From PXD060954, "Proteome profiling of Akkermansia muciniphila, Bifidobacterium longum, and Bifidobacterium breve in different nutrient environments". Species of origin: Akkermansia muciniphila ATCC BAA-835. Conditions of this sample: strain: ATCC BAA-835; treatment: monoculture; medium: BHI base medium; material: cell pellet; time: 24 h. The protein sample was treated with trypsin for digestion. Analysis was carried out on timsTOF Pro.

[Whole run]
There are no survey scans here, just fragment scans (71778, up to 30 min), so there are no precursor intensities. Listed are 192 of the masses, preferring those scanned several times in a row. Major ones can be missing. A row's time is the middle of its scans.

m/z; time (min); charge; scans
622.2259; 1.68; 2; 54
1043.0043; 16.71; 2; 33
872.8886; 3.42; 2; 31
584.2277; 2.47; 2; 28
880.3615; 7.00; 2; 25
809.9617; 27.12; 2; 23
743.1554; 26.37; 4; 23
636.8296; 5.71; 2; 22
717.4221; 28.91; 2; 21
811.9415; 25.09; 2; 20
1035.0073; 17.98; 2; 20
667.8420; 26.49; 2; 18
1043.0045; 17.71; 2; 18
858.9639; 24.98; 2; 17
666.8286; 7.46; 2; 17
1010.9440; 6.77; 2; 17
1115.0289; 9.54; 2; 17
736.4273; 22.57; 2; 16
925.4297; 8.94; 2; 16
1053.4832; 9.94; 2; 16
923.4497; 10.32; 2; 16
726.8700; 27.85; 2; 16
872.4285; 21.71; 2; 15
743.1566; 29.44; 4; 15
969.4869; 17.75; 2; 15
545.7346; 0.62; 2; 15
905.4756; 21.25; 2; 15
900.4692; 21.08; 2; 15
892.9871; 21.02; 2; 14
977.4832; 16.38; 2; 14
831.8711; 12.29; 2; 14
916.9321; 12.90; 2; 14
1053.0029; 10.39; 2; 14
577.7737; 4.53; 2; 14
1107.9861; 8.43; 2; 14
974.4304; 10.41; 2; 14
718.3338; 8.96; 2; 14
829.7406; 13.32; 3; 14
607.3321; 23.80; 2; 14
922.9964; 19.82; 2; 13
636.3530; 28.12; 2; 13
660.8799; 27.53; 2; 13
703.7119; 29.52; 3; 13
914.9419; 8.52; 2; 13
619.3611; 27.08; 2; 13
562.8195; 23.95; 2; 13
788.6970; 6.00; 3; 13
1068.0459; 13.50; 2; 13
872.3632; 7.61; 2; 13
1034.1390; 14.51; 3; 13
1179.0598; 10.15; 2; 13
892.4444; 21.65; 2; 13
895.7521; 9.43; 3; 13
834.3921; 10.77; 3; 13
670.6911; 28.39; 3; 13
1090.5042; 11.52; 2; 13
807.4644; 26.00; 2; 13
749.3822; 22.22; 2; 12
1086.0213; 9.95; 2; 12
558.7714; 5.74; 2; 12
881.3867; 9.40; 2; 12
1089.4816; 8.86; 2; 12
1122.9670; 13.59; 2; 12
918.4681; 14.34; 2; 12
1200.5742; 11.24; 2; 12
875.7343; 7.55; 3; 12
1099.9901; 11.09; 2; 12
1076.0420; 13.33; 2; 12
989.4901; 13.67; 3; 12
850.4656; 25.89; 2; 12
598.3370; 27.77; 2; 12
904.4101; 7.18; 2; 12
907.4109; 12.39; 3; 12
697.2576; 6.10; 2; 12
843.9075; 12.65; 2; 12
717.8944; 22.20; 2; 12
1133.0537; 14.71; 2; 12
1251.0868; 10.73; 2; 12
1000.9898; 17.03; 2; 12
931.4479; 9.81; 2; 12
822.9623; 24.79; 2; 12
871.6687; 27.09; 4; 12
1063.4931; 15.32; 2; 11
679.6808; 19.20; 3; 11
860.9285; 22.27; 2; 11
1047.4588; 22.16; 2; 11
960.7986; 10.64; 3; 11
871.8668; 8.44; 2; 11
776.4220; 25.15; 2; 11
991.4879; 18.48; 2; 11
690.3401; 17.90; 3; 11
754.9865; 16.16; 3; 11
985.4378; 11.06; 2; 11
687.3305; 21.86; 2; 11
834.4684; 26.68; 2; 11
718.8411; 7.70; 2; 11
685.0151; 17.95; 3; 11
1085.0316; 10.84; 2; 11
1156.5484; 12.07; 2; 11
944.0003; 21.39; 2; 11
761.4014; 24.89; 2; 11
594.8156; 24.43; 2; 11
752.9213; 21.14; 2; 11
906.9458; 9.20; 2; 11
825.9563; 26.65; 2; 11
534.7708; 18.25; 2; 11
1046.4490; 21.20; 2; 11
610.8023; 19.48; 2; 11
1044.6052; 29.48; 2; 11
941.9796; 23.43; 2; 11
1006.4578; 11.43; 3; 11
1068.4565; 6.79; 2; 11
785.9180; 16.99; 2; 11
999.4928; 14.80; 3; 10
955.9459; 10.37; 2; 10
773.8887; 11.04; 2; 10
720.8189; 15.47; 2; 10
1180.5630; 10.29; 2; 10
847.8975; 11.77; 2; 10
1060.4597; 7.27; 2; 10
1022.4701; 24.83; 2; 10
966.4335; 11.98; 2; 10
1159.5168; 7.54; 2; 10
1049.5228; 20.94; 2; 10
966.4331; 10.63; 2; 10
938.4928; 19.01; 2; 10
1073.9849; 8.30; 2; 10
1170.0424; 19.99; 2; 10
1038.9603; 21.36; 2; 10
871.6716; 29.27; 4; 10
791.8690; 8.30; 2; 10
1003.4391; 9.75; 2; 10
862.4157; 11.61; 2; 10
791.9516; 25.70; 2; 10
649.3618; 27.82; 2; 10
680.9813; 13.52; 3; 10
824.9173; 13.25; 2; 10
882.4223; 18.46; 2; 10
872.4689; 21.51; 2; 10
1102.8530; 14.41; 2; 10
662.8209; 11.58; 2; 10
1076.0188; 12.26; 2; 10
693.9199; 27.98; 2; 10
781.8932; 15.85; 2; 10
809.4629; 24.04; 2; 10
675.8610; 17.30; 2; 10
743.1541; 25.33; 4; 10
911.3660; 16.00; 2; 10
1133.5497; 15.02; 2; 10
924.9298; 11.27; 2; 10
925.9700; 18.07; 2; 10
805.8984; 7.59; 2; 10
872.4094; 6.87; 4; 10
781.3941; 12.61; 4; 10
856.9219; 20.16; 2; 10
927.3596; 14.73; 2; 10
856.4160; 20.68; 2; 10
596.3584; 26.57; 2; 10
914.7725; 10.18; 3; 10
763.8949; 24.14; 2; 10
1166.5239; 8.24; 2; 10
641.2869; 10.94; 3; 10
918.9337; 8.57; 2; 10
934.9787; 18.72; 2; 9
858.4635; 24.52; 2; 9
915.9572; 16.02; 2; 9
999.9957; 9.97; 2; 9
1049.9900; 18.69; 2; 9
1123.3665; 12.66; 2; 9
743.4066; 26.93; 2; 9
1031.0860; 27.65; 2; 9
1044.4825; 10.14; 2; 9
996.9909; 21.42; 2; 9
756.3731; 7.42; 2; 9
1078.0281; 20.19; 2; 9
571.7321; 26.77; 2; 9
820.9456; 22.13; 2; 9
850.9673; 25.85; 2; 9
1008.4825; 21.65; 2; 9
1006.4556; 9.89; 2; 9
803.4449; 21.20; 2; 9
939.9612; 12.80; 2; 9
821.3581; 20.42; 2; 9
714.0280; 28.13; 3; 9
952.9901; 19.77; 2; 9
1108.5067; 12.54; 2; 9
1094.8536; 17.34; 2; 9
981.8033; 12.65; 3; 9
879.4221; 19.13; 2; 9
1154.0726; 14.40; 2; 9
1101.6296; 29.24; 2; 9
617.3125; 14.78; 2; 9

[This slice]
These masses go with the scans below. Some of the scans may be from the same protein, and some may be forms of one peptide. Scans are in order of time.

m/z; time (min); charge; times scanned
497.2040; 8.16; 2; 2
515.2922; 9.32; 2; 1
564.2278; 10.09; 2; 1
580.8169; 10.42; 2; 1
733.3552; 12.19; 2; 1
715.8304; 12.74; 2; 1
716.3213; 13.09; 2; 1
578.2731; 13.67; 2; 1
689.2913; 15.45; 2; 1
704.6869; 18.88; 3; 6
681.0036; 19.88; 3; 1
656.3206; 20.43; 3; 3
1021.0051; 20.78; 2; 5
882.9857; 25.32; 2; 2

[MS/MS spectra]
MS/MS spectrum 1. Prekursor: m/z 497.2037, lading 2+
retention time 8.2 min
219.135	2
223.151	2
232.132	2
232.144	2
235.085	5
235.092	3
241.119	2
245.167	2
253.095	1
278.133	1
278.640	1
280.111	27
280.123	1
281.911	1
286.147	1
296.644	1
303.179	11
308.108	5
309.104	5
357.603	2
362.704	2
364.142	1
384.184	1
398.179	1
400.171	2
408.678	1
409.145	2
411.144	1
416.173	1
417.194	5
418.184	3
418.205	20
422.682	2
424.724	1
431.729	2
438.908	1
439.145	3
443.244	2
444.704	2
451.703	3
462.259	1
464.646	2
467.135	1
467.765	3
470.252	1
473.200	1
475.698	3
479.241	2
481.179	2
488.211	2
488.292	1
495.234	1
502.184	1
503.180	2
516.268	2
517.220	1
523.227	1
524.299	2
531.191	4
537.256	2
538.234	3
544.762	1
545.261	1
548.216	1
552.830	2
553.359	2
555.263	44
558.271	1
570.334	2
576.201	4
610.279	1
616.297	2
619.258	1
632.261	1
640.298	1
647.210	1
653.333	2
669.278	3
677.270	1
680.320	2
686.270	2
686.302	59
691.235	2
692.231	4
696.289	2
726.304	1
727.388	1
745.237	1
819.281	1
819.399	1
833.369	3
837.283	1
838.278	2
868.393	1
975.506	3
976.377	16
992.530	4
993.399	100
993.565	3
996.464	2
Candidate peptides: {"C(cam)FMHDAGR": "secure, 99%"}
Source protein: beta-N-acetylhexosaminidase (Amuc_1924, B2UNM1)
Assignments: y2+ = 232.144, internal HD = 253.095, y5++ = 278.133, a2+ = 280.111, y3-NH3+ = 286.147, y3+ = 303.179, b2+ = 308.108, y7-NH3++ = 408.678, a3+ = 411.144, internal FMH = 416.173, y7++ = 417.194, y4+ = 418.205, b3+ = 439.145, y5-H2O+ = 537.256, y5-NH3+ = 538.234, y5+ = 555.263, b4+ = 576.201, y6-NH3+ = 669.278, y6+ = 686.302, b5+ = 691.235, b7+ = 819.281, y7+ = 833.369, precursor+ = 993.399

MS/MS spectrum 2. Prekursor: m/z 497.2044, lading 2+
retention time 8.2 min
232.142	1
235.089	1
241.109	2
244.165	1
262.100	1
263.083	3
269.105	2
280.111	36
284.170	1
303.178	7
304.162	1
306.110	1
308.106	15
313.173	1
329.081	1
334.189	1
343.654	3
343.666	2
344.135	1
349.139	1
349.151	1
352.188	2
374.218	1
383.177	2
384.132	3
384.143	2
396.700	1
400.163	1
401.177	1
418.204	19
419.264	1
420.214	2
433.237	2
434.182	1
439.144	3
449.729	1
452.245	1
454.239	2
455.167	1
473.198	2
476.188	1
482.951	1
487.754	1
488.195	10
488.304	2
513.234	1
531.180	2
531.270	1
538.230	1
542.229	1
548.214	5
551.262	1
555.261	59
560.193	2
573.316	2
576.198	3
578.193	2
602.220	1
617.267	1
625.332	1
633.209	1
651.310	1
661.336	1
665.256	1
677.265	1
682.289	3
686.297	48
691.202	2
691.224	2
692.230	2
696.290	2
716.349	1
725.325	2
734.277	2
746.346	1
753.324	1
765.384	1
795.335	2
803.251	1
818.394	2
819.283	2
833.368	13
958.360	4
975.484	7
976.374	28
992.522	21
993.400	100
Same precursor as scan 1 and at about the same time. Recurring here: that scan's b5+, b7+, y2+, y3+, y4+, y5+, y6+ and y7+.
Candidate peptides: {"C(cam)FMHDAGR": "secure, 99%"}
Source protein: beta-N-acetylhexosaminidase (Amuc_1924, B2UNM1)
Assignments: y2+ = 232.142, internal MH-CO = 241.109, internal MH = 269.105, a2+ = 280.111, y3+ = 303.178, b2+ = 308.106, y6++ = 343.654, internal MHD = 384.132, y4-NH3+ = 401.177, y4+ = 418.204, b3+ = 439.144, internal MHDA = 455.167, precursor-H2O++ = 488.195, y5-NH3+ = 538.230, y5+ = 555.261, b4+ = 576.198, y6+ = 686.297, b5+ = 691.224, b7+ = 819.283, y7+ = 833.368, precursor+ = 993.400

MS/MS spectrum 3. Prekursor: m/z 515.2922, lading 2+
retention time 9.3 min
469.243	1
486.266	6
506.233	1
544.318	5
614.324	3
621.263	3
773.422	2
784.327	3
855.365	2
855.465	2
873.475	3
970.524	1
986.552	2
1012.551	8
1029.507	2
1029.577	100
Candidate peptides: {"RTLDQLGAR": "probable, 90%"}
Source protein: beta-N-acetylhexosaminidase (Amuc_1924, B2UNM1)
Assignments: b4-NH3+ = 469.243, b4+ = 486.266, y5+ = 544.318, b5+ = 614.324, b8+ = 855.465, y8+ = 873.475, precursor+ = 1029.577

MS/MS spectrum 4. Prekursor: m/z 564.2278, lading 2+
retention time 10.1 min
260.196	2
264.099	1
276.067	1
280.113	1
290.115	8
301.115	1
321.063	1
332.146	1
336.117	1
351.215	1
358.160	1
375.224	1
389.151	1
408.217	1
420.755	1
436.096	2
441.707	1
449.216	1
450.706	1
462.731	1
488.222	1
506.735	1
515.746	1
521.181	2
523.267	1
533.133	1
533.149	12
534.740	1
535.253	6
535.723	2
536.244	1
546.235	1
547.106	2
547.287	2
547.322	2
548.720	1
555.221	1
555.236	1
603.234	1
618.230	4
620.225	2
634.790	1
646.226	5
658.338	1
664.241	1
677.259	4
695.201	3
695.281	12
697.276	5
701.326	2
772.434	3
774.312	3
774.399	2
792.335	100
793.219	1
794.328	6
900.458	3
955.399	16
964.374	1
Candidate peptides: {"GDYPC(cam)C(cam)DIK": "secure, 99%"}
Source protein: beta-N-acetylhexosaminidase (Amuc_1924, B2UNM1)
Assignments: y2+ = 260.196, b3+ = 336.117, y3+ = 375.224, internal C(cam)DI = 389.151, internal C(cam)C(cam)D = 436.096, internal PC(cam)C(cam)D = 533.149, y4+ = 535.253, y8++ = 535.723, precursor-H2O++ = 555.221, internal PC(cam)C(cam)DI = 646.226, y5+ = 695.281, y6+ = 792.335, y7+ = 955.399

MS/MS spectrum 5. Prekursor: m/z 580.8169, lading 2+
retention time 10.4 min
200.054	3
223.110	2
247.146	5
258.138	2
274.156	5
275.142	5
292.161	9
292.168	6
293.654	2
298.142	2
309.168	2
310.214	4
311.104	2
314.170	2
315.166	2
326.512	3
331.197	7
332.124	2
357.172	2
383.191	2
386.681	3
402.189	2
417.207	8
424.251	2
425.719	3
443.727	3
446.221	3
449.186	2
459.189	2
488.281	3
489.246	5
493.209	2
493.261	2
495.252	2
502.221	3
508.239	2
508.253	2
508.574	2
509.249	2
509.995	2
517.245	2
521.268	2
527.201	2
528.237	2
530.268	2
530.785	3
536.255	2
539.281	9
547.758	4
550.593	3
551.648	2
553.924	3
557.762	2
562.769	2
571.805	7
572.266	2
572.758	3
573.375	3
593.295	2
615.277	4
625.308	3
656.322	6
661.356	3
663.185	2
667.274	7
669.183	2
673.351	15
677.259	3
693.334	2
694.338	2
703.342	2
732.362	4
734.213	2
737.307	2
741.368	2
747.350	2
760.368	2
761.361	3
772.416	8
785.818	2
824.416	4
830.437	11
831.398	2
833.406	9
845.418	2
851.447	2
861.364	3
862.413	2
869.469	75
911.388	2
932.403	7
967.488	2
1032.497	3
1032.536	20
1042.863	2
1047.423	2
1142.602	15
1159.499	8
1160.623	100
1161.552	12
Candidate peptides: {"KYPVLNDPSK": "secure, 99%"}
Source protein: beta-N-acetylhexosaminidase (Amuc_1924, B2UNM1)
Assignments: b2-H2O+ = 274.156, b2-NH3+ = 275.142, b2+ = 292.168, internal PVL = 310.214, y3-NH3+ = 314.170, y3+ = 331.197, internal PVLN = 424.251, y4+ = 446.221, b4+ = 488.281, y9-NH3++ = 508.253, internal PVLND = 539.281, precursor-H2O++ = 571.805, y6-NH3+ = 656.322, y6+ = 673.351, y7+ = 772.416, b7+ = 830.437, y8-H2O+ = 851.447, y8+ = 869.469, y9+ = 1032.536, precursor+ = 1160.623

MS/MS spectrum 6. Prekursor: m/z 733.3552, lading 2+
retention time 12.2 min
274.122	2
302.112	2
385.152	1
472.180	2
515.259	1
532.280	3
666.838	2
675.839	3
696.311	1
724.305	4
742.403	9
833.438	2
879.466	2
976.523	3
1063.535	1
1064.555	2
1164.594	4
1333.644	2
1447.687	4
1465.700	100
Candidate peptides: {"DWTSPHPLQQEK": "secure, 99%"}
Source protein: beta-N-acetylhexosaminidase (Amuc_1924, B2UNM1)
Assignments: a2+ = 274.122, b2+ = 302.112, b3-H2O+ = 385.152, b4-H2O+ = 472.180, y4+ = 532.280, y11-H2O++ = 666.838, y11++ = 675.839, a6+ = 696.311, b6+ = 724.305, y6+ = 742.403, y7+ = 879.466, y8+ = 976.523, y9+ = 1063.535, y10+ = 1164.594, y11-NH3+ = 1333.644, precursor+ = 1465.700

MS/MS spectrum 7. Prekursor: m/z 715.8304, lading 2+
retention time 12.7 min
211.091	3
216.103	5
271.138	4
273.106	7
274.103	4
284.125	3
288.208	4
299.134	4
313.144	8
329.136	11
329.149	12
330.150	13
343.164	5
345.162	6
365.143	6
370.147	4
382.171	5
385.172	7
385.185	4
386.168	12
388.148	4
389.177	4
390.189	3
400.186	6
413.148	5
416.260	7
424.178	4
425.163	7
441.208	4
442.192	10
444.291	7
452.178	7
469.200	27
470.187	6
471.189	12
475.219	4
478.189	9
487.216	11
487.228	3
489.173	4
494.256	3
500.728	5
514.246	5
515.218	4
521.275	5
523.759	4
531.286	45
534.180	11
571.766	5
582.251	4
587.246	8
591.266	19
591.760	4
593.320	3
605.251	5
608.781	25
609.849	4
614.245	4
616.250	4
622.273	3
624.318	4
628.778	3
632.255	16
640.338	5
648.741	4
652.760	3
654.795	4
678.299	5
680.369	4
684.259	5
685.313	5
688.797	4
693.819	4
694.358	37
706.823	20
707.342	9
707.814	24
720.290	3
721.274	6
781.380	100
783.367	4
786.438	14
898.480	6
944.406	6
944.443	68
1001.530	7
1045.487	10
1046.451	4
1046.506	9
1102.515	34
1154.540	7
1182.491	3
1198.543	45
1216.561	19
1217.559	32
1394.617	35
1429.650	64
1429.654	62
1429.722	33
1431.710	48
Candidate peptides: {"DVNGTYSYDQIR": "secure, 99%"}
Source protein: beta-N-acetylhexosaminidase (Amuc_1924, B2UNM1)
Assignments: internal VNG = 271.138, y2+ = 288.208, b3+ = 329.149, b4+ = 386.168, y3+ = 416.260, b5-H2O+ = 469.200, b5-NH3+ = 470.187, b5+ = 487.216, y8-H2O++ = 514.246, y4+ = 531.286, y10++ = 608.781, b6-H2O+ = 632.255, y5+ = 694.358, precursor-H2O++ = 706.823, b7-NH3+ = 720.290, y6+ = 781.380, y7+ = 944.443, y8+ = 1045.487, y9+ = 1102.515, y10-H2O+ = 1198.543, y10+ = 1216.561

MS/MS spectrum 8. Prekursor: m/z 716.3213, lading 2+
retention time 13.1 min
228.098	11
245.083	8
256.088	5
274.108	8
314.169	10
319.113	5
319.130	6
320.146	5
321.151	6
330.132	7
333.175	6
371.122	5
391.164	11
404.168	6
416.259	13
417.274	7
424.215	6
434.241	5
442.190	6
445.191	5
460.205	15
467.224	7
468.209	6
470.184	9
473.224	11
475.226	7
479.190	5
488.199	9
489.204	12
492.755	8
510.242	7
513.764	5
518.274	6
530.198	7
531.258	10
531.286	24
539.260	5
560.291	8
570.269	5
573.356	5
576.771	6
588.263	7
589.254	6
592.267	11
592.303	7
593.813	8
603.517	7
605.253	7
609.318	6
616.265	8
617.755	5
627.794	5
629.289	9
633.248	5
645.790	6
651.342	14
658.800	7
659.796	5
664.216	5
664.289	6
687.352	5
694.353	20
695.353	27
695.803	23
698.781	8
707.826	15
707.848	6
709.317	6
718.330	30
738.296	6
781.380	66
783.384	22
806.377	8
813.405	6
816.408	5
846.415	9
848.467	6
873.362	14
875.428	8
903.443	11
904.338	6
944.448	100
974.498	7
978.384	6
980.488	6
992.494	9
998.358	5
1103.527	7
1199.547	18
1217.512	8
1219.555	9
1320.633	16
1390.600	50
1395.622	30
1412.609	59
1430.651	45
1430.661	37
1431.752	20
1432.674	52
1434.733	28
Relative to scan 7, this peptide measures about 0.98 Da heavier. Shared peaks include scan 7's y3+, y4+, y5+, y6+ and y7+. Moved by the same mass: scan 7's b3+ to 330.132, b5+ to 488.199.
Candidate peptides: {"DVN(deam)GTYSYDQIR": "probable, 95%"}
Source protein: beta-N-acetylhexosaminidase (Amuc_1924, B2UNM1)
Assignments: b3+ = 330.132, y3+ = 416.259, a5+ = 460.205, b5-H2O+ = 470.184, b5+ = 488.199, y4+ = 531.286, b6-H2O+ = 633.248, y11++ = 658.800, y5+ = 694.353, b7+ = 738.296, y6+ = 781.380, y7+ = 944.448, b9-H2O+ = 998.358, y10-H2O+ = 1199.547

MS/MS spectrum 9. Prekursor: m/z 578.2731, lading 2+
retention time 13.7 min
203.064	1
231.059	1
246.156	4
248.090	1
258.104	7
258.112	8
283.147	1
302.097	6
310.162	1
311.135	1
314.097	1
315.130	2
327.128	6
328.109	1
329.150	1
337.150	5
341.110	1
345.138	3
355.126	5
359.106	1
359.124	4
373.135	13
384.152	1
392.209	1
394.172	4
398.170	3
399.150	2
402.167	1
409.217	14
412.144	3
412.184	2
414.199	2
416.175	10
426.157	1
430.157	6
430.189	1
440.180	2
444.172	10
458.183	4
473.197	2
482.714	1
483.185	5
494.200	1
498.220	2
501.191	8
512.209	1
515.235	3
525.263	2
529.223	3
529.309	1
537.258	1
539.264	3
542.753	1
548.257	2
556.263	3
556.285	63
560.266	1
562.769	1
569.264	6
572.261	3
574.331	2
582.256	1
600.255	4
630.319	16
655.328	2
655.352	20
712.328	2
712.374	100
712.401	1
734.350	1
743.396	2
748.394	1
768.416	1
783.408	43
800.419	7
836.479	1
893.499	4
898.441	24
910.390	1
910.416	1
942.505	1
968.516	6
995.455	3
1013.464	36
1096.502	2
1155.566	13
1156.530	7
Candidate peptides: {"AADDAGVFYAR": "secure, 99%"}
Source protein: beta-N-acetylhexosaminidase (Amuc_1924, B2UNM1)
Assignments: internal DD-CO = 203.064, internal DD = 231.059, y2+ = 246.156, b3+ = 258.104, internal ADD = 302.097, internal FY = 311.135, a4+ = 345.138, b4-H2O+ = 355.126, b4+ = 373.135, y7++ = 392.209, y3+ = 409.217, a5+ = 416.175, b5-H2O+ = 426.157, b5+ = 444.172, a6+ = 473.197, b6-H2O+ = 483.185, b6+ = 501.191, y4-NH3+ = 539.264, y10++ = 542.753, y4+ = 556.285, precursor-H2O++ = 569.264, a7+ = 572.261, b7-H2O+ = 582.256, b7+ = 600.255, y5+ = 655.352, y6+ = 712.374, y7+ = 783.408, y8+ = 898.441, b9+ = 910.390, y9-H2O+ = 995.455, y9+ = 1013.464

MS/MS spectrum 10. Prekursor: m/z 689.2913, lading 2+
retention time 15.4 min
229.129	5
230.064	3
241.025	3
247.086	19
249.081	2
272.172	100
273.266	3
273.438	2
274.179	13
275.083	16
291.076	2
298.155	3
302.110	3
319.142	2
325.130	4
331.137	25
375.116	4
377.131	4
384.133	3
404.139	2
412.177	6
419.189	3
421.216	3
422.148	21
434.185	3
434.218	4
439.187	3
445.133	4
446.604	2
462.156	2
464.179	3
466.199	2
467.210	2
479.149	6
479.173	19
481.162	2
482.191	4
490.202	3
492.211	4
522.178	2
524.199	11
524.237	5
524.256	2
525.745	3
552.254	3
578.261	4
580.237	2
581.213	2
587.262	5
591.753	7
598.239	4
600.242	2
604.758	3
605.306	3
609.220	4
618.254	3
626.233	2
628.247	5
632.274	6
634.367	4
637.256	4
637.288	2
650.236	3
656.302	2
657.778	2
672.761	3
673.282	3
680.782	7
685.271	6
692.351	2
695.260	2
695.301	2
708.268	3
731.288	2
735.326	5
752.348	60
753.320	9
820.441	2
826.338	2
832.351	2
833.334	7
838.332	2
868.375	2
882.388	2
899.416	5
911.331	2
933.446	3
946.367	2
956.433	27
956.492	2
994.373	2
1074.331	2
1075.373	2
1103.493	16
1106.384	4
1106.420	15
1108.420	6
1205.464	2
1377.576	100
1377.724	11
Candidate peptides: {"NC(cam)FGFPMHDPR": "secure, 99%"}
Source protein: beta-N-acetylhexosaminidase (Amuc_1924, B2UNM1)
Assignments: a2+ = 247.086, y2+ = 272.172, b2+ = 275.083, y5-H2O++ = 319.142, internal MHD = 384.133, b3-H2O+ = 404.139, b3+ = 422.148, b4+ = 479.173, y4+ = 524.256, y9++ = 552.254, a5+ = 598.239, b5-NH3+ = 609.220, b5+ = 626.233, y10++ = 632.274, y5-H2O+ = 637.288, precursor-NH3++ = 680.782, y6-NH3+ = 735.326, y6+ = 752.348, y7-NH3+ = 882.388, y7+ = 899.416, y8+ = 956.433, y9+ = 1103.493, b9+ = 1106.420, precursor+ = 1377.576

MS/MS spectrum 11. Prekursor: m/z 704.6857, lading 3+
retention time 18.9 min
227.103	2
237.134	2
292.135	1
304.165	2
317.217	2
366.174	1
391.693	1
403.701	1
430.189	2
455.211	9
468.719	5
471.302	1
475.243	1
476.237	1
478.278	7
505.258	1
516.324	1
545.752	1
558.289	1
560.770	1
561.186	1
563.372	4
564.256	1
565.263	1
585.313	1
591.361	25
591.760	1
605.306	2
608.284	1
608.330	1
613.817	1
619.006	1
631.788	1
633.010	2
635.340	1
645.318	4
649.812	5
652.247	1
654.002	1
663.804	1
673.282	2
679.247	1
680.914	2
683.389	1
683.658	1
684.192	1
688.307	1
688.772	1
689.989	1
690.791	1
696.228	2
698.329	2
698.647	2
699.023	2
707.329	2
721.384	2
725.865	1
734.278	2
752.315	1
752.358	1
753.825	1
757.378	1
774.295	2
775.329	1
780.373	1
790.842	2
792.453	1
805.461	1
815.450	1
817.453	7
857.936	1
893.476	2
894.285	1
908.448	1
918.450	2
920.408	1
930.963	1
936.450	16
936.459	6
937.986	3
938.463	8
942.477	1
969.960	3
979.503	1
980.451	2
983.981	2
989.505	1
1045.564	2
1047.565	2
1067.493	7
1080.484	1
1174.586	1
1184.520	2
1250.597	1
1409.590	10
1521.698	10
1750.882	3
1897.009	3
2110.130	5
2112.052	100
Candidate peptides: {"HVQIIPEIDMPGHSTYFK": "secure, 99%"}
Source protein: beta-N-acetylhexosaminidase (Amuc_1924, B2UNM1)
Assignments: b2+ = 237.134, y6++ = 391.693, internal PEID = 455.211, b4+ = 478.278, y4+ = 558.289, b5+ = 591.361, y10++ = 591.760, y5+ = 645.318, b7+ = 817.453, y8-H2O+ = 918.450, y8+ = 936.459, y16++ = 938.463, b9+ = 1045.564, y9+ = 1067.493, y13+ = 1521.698, precursor+ = 2112.052

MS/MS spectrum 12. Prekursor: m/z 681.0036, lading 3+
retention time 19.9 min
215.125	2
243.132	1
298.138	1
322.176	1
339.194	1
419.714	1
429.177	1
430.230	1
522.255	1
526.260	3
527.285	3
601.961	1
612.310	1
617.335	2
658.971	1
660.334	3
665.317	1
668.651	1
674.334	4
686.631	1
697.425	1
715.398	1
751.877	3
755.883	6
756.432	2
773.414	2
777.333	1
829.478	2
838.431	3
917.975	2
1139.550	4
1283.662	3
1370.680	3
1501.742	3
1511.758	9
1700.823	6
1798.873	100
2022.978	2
Candidate peptides: {"EIPAEMSPYLHIGADEIR": "probable, 90%"}
Source protein: beta-N-acetylhexosaminidase (Amuc_1924, B2UNM1)
Assignments: b2+ = 243.132, internal PAE = 298.138, b3-H2O+ = 322.176, internal PAEM = 429.177, b5-H2O+ = 522.255, y6+ = 660.334, y7+ = 773.414, y11+ = 1283.662, y12+ = 1370.680, y13+ = 1501.742, y16+ = 1798.873

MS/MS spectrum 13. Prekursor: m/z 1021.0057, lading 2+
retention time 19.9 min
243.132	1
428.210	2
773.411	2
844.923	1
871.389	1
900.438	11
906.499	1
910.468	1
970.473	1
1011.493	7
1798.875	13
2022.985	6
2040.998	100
Same neutral mass as scan 12, at another charge and at about the same time. The peaks in common include scan 12's b2+, y7+ and y16+.
Candidate peptides: {"EIPAEMSPYLHIGADEIR": "uncertain, 60%"}
Source protein: beta-N-acetylhexosaminidase (Amuc_1924, B2UNM1), if the peptide is right
Assignments: b2+ = 243.132, y7+ = 773.411, y8+ = 910.468, y16+ = 1798.875, precursor+ = 2040.998

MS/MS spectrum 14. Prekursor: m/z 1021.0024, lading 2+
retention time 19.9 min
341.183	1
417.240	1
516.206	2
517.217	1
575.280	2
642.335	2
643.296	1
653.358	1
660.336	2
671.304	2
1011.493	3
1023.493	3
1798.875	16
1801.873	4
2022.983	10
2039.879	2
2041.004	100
Candidate peptides: {"EIPAEMSPYLHIGADEIR": "probable, 90%"}
Source protein: beta-N-acetylhexosaminidase (Amuc_1924, B2UNM1)
Assignments: y3+ = 417.240, y11++ = 642.335, y6-NH3+ = 643.296, y6+ = 660.336, b6+ = 671.304, y16+ = 1798.875, precursor+ = 2041.004

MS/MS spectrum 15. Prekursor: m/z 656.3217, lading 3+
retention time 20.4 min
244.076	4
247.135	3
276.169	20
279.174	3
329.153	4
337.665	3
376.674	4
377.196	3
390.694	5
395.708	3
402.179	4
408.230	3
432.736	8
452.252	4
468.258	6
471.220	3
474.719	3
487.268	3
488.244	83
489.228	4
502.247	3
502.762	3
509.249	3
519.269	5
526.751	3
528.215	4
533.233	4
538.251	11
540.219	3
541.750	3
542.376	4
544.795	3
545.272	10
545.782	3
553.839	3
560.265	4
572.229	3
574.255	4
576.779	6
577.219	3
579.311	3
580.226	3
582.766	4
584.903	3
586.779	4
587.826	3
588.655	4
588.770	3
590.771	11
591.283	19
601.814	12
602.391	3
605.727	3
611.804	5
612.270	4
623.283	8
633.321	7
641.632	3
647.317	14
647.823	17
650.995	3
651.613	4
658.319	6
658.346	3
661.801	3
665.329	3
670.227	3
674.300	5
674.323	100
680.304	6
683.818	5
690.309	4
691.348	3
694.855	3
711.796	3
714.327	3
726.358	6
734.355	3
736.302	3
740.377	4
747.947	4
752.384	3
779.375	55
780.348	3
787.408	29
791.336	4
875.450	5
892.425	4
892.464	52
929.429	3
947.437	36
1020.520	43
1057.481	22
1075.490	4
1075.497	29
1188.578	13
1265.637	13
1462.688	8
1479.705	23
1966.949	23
Candidate peptides: {"GNNHSLGVIQC(cam)LWPDTR": "secure, 99%"}
Source protein: beta-N-acetylhexosaminidase (Amuc_1924, B2UNM1)
Assignments: y2+ = 276.169, y5-NH3++ = 329.153, y5++ = 337.665, internal IQC(cam) = 402.179, y4-NH3+ = 471.220, y4+ = 488.244, b10-NH3++ = 502.247, y8++ = 538.251, b11++ = 590.771, b6+ = 623.283, b12++ = 647.317, b12++ isotope = 647.823, y5+ = 674.323, b7+ = 680.304, b8+ = 779.375, y6+ = 787.408, b9+ = 892.464, y7-H2O+ = 929.429, y7+ = 947.437, b10+ = 1020.520, y8-H2O+ = 1057.481, y8+ = 1075.497, y9+ = 1188.578, b13-NH3+ = 1462.688, b13+ = 1479.705, precursor+ = 1966.949

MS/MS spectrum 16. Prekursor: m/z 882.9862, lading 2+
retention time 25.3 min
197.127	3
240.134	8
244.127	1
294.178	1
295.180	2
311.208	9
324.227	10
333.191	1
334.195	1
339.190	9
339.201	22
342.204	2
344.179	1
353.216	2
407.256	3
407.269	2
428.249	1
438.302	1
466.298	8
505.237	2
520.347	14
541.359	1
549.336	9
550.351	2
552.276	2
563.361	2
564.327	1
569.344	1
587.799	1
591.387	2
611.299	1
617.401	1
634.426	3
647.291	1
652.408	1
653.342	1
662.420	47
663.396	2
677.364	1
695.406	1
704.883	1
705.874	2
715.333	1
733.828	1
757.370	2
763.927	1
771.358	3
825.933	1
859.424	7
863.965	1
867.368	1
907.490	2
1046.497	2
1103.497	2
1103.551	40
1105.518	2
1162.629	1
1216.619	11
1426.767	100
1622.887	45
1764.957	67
Candidate peptides: {"AAPVPLIPFPSQVDWK": "probable, 90%"}
Source protein: beta-N-acetylhexosaminidase (Amuc_1924, B2UNM1)
Assignments: internal PV = 197.127, b3+ = 240.134, internal PVP = 294.178, a4+ = 311.208, internal PLI = 324.227, y2+ = 333.191, b4+ = 339.201, internal PVPLI = 520.347, b6+ = 549.336, y9++ = 552.276, internal PVPLIP = 617.401, a7+ = 634.426, b7+ = 662.420, y12-H2O++ = 704.883, y7+ = 859.424, y9+ = 1103.551, y10+ = 1216.619, y12+ = 1426.767, y14+ = 1622.887, precursor+ = 1764.957

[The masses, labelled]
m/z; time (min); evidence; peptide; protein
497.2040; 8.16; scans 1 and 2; C(cam)FMHDAGR; beta-N-acetylhexosaminidase (B2UNM1)
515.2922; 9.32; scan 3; RTLDQLGAR; beta-N-acetylhexosaminidase (B2UNM1)
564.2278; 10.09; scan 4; GDYPC(cam)C(cam)DIK; beta-N-acetylhexosaminidase (B2UNM1)
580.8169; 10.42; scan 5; KYPVLNDPSK; beta-N-acetylhexosaminidase (B2UNM1)
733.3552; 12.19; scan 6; DWTSPHPLQQEK; beta-N-acetylhexosaminidase (B2UNM1)
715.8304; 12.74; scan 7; DVNGTYSYDQIR; beta-N-acetylhexosaminidase (B2UNM1)
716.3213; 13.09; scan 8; DVN(deam)GTYSYDQIR; beta-N-acetylhexosaminidase (B2UNM1)
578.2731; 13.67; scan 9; AADDAGVFYAR; beta-N-acetylhexosaminidase (B2UNM1)
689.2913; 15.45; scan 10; NC(cam)FGFPMHDPR; beta-N-acetylhexosaminidase (B2UNM1)
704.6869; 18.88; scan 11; HVQIIPEIDMPGHSTYFK; beta-N-acetylhexosaminidase (B2UNM1)
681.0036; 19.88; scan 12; EIPAEMSPYLHIGADEIR; beta-N-acetylhexosaminidase (B2UNM1)
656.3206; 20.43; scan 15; GNNHSLGVIQC(cam)LWPDTR; beta-N-acetylhexosaminidase (B2UNM1)
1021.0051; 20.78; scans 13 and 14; EIPAEMSPYLHIGADEIR; beta-N-acetylhexosaminidase (B2UNM1)
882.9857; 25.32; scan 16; AAPVPLIPFPSQVDWK; beta-N-acetylhexosaminidase (B2UNM1)

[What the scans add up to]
- Scans 1, 2, 3, 4, 5, 6, 7, 8, 9, 10, 11, 12, 14, 15 and 16: 12 peptides of beta-N-acetylhexosaminidase (Amuc_1924, B2UNM1). These scans cover residues 24-51, 91-119, 128-135, 174-183, 189-200, 210-238, 253-270 and 361-377 of its 664 residues. Scan 13 may belong here too.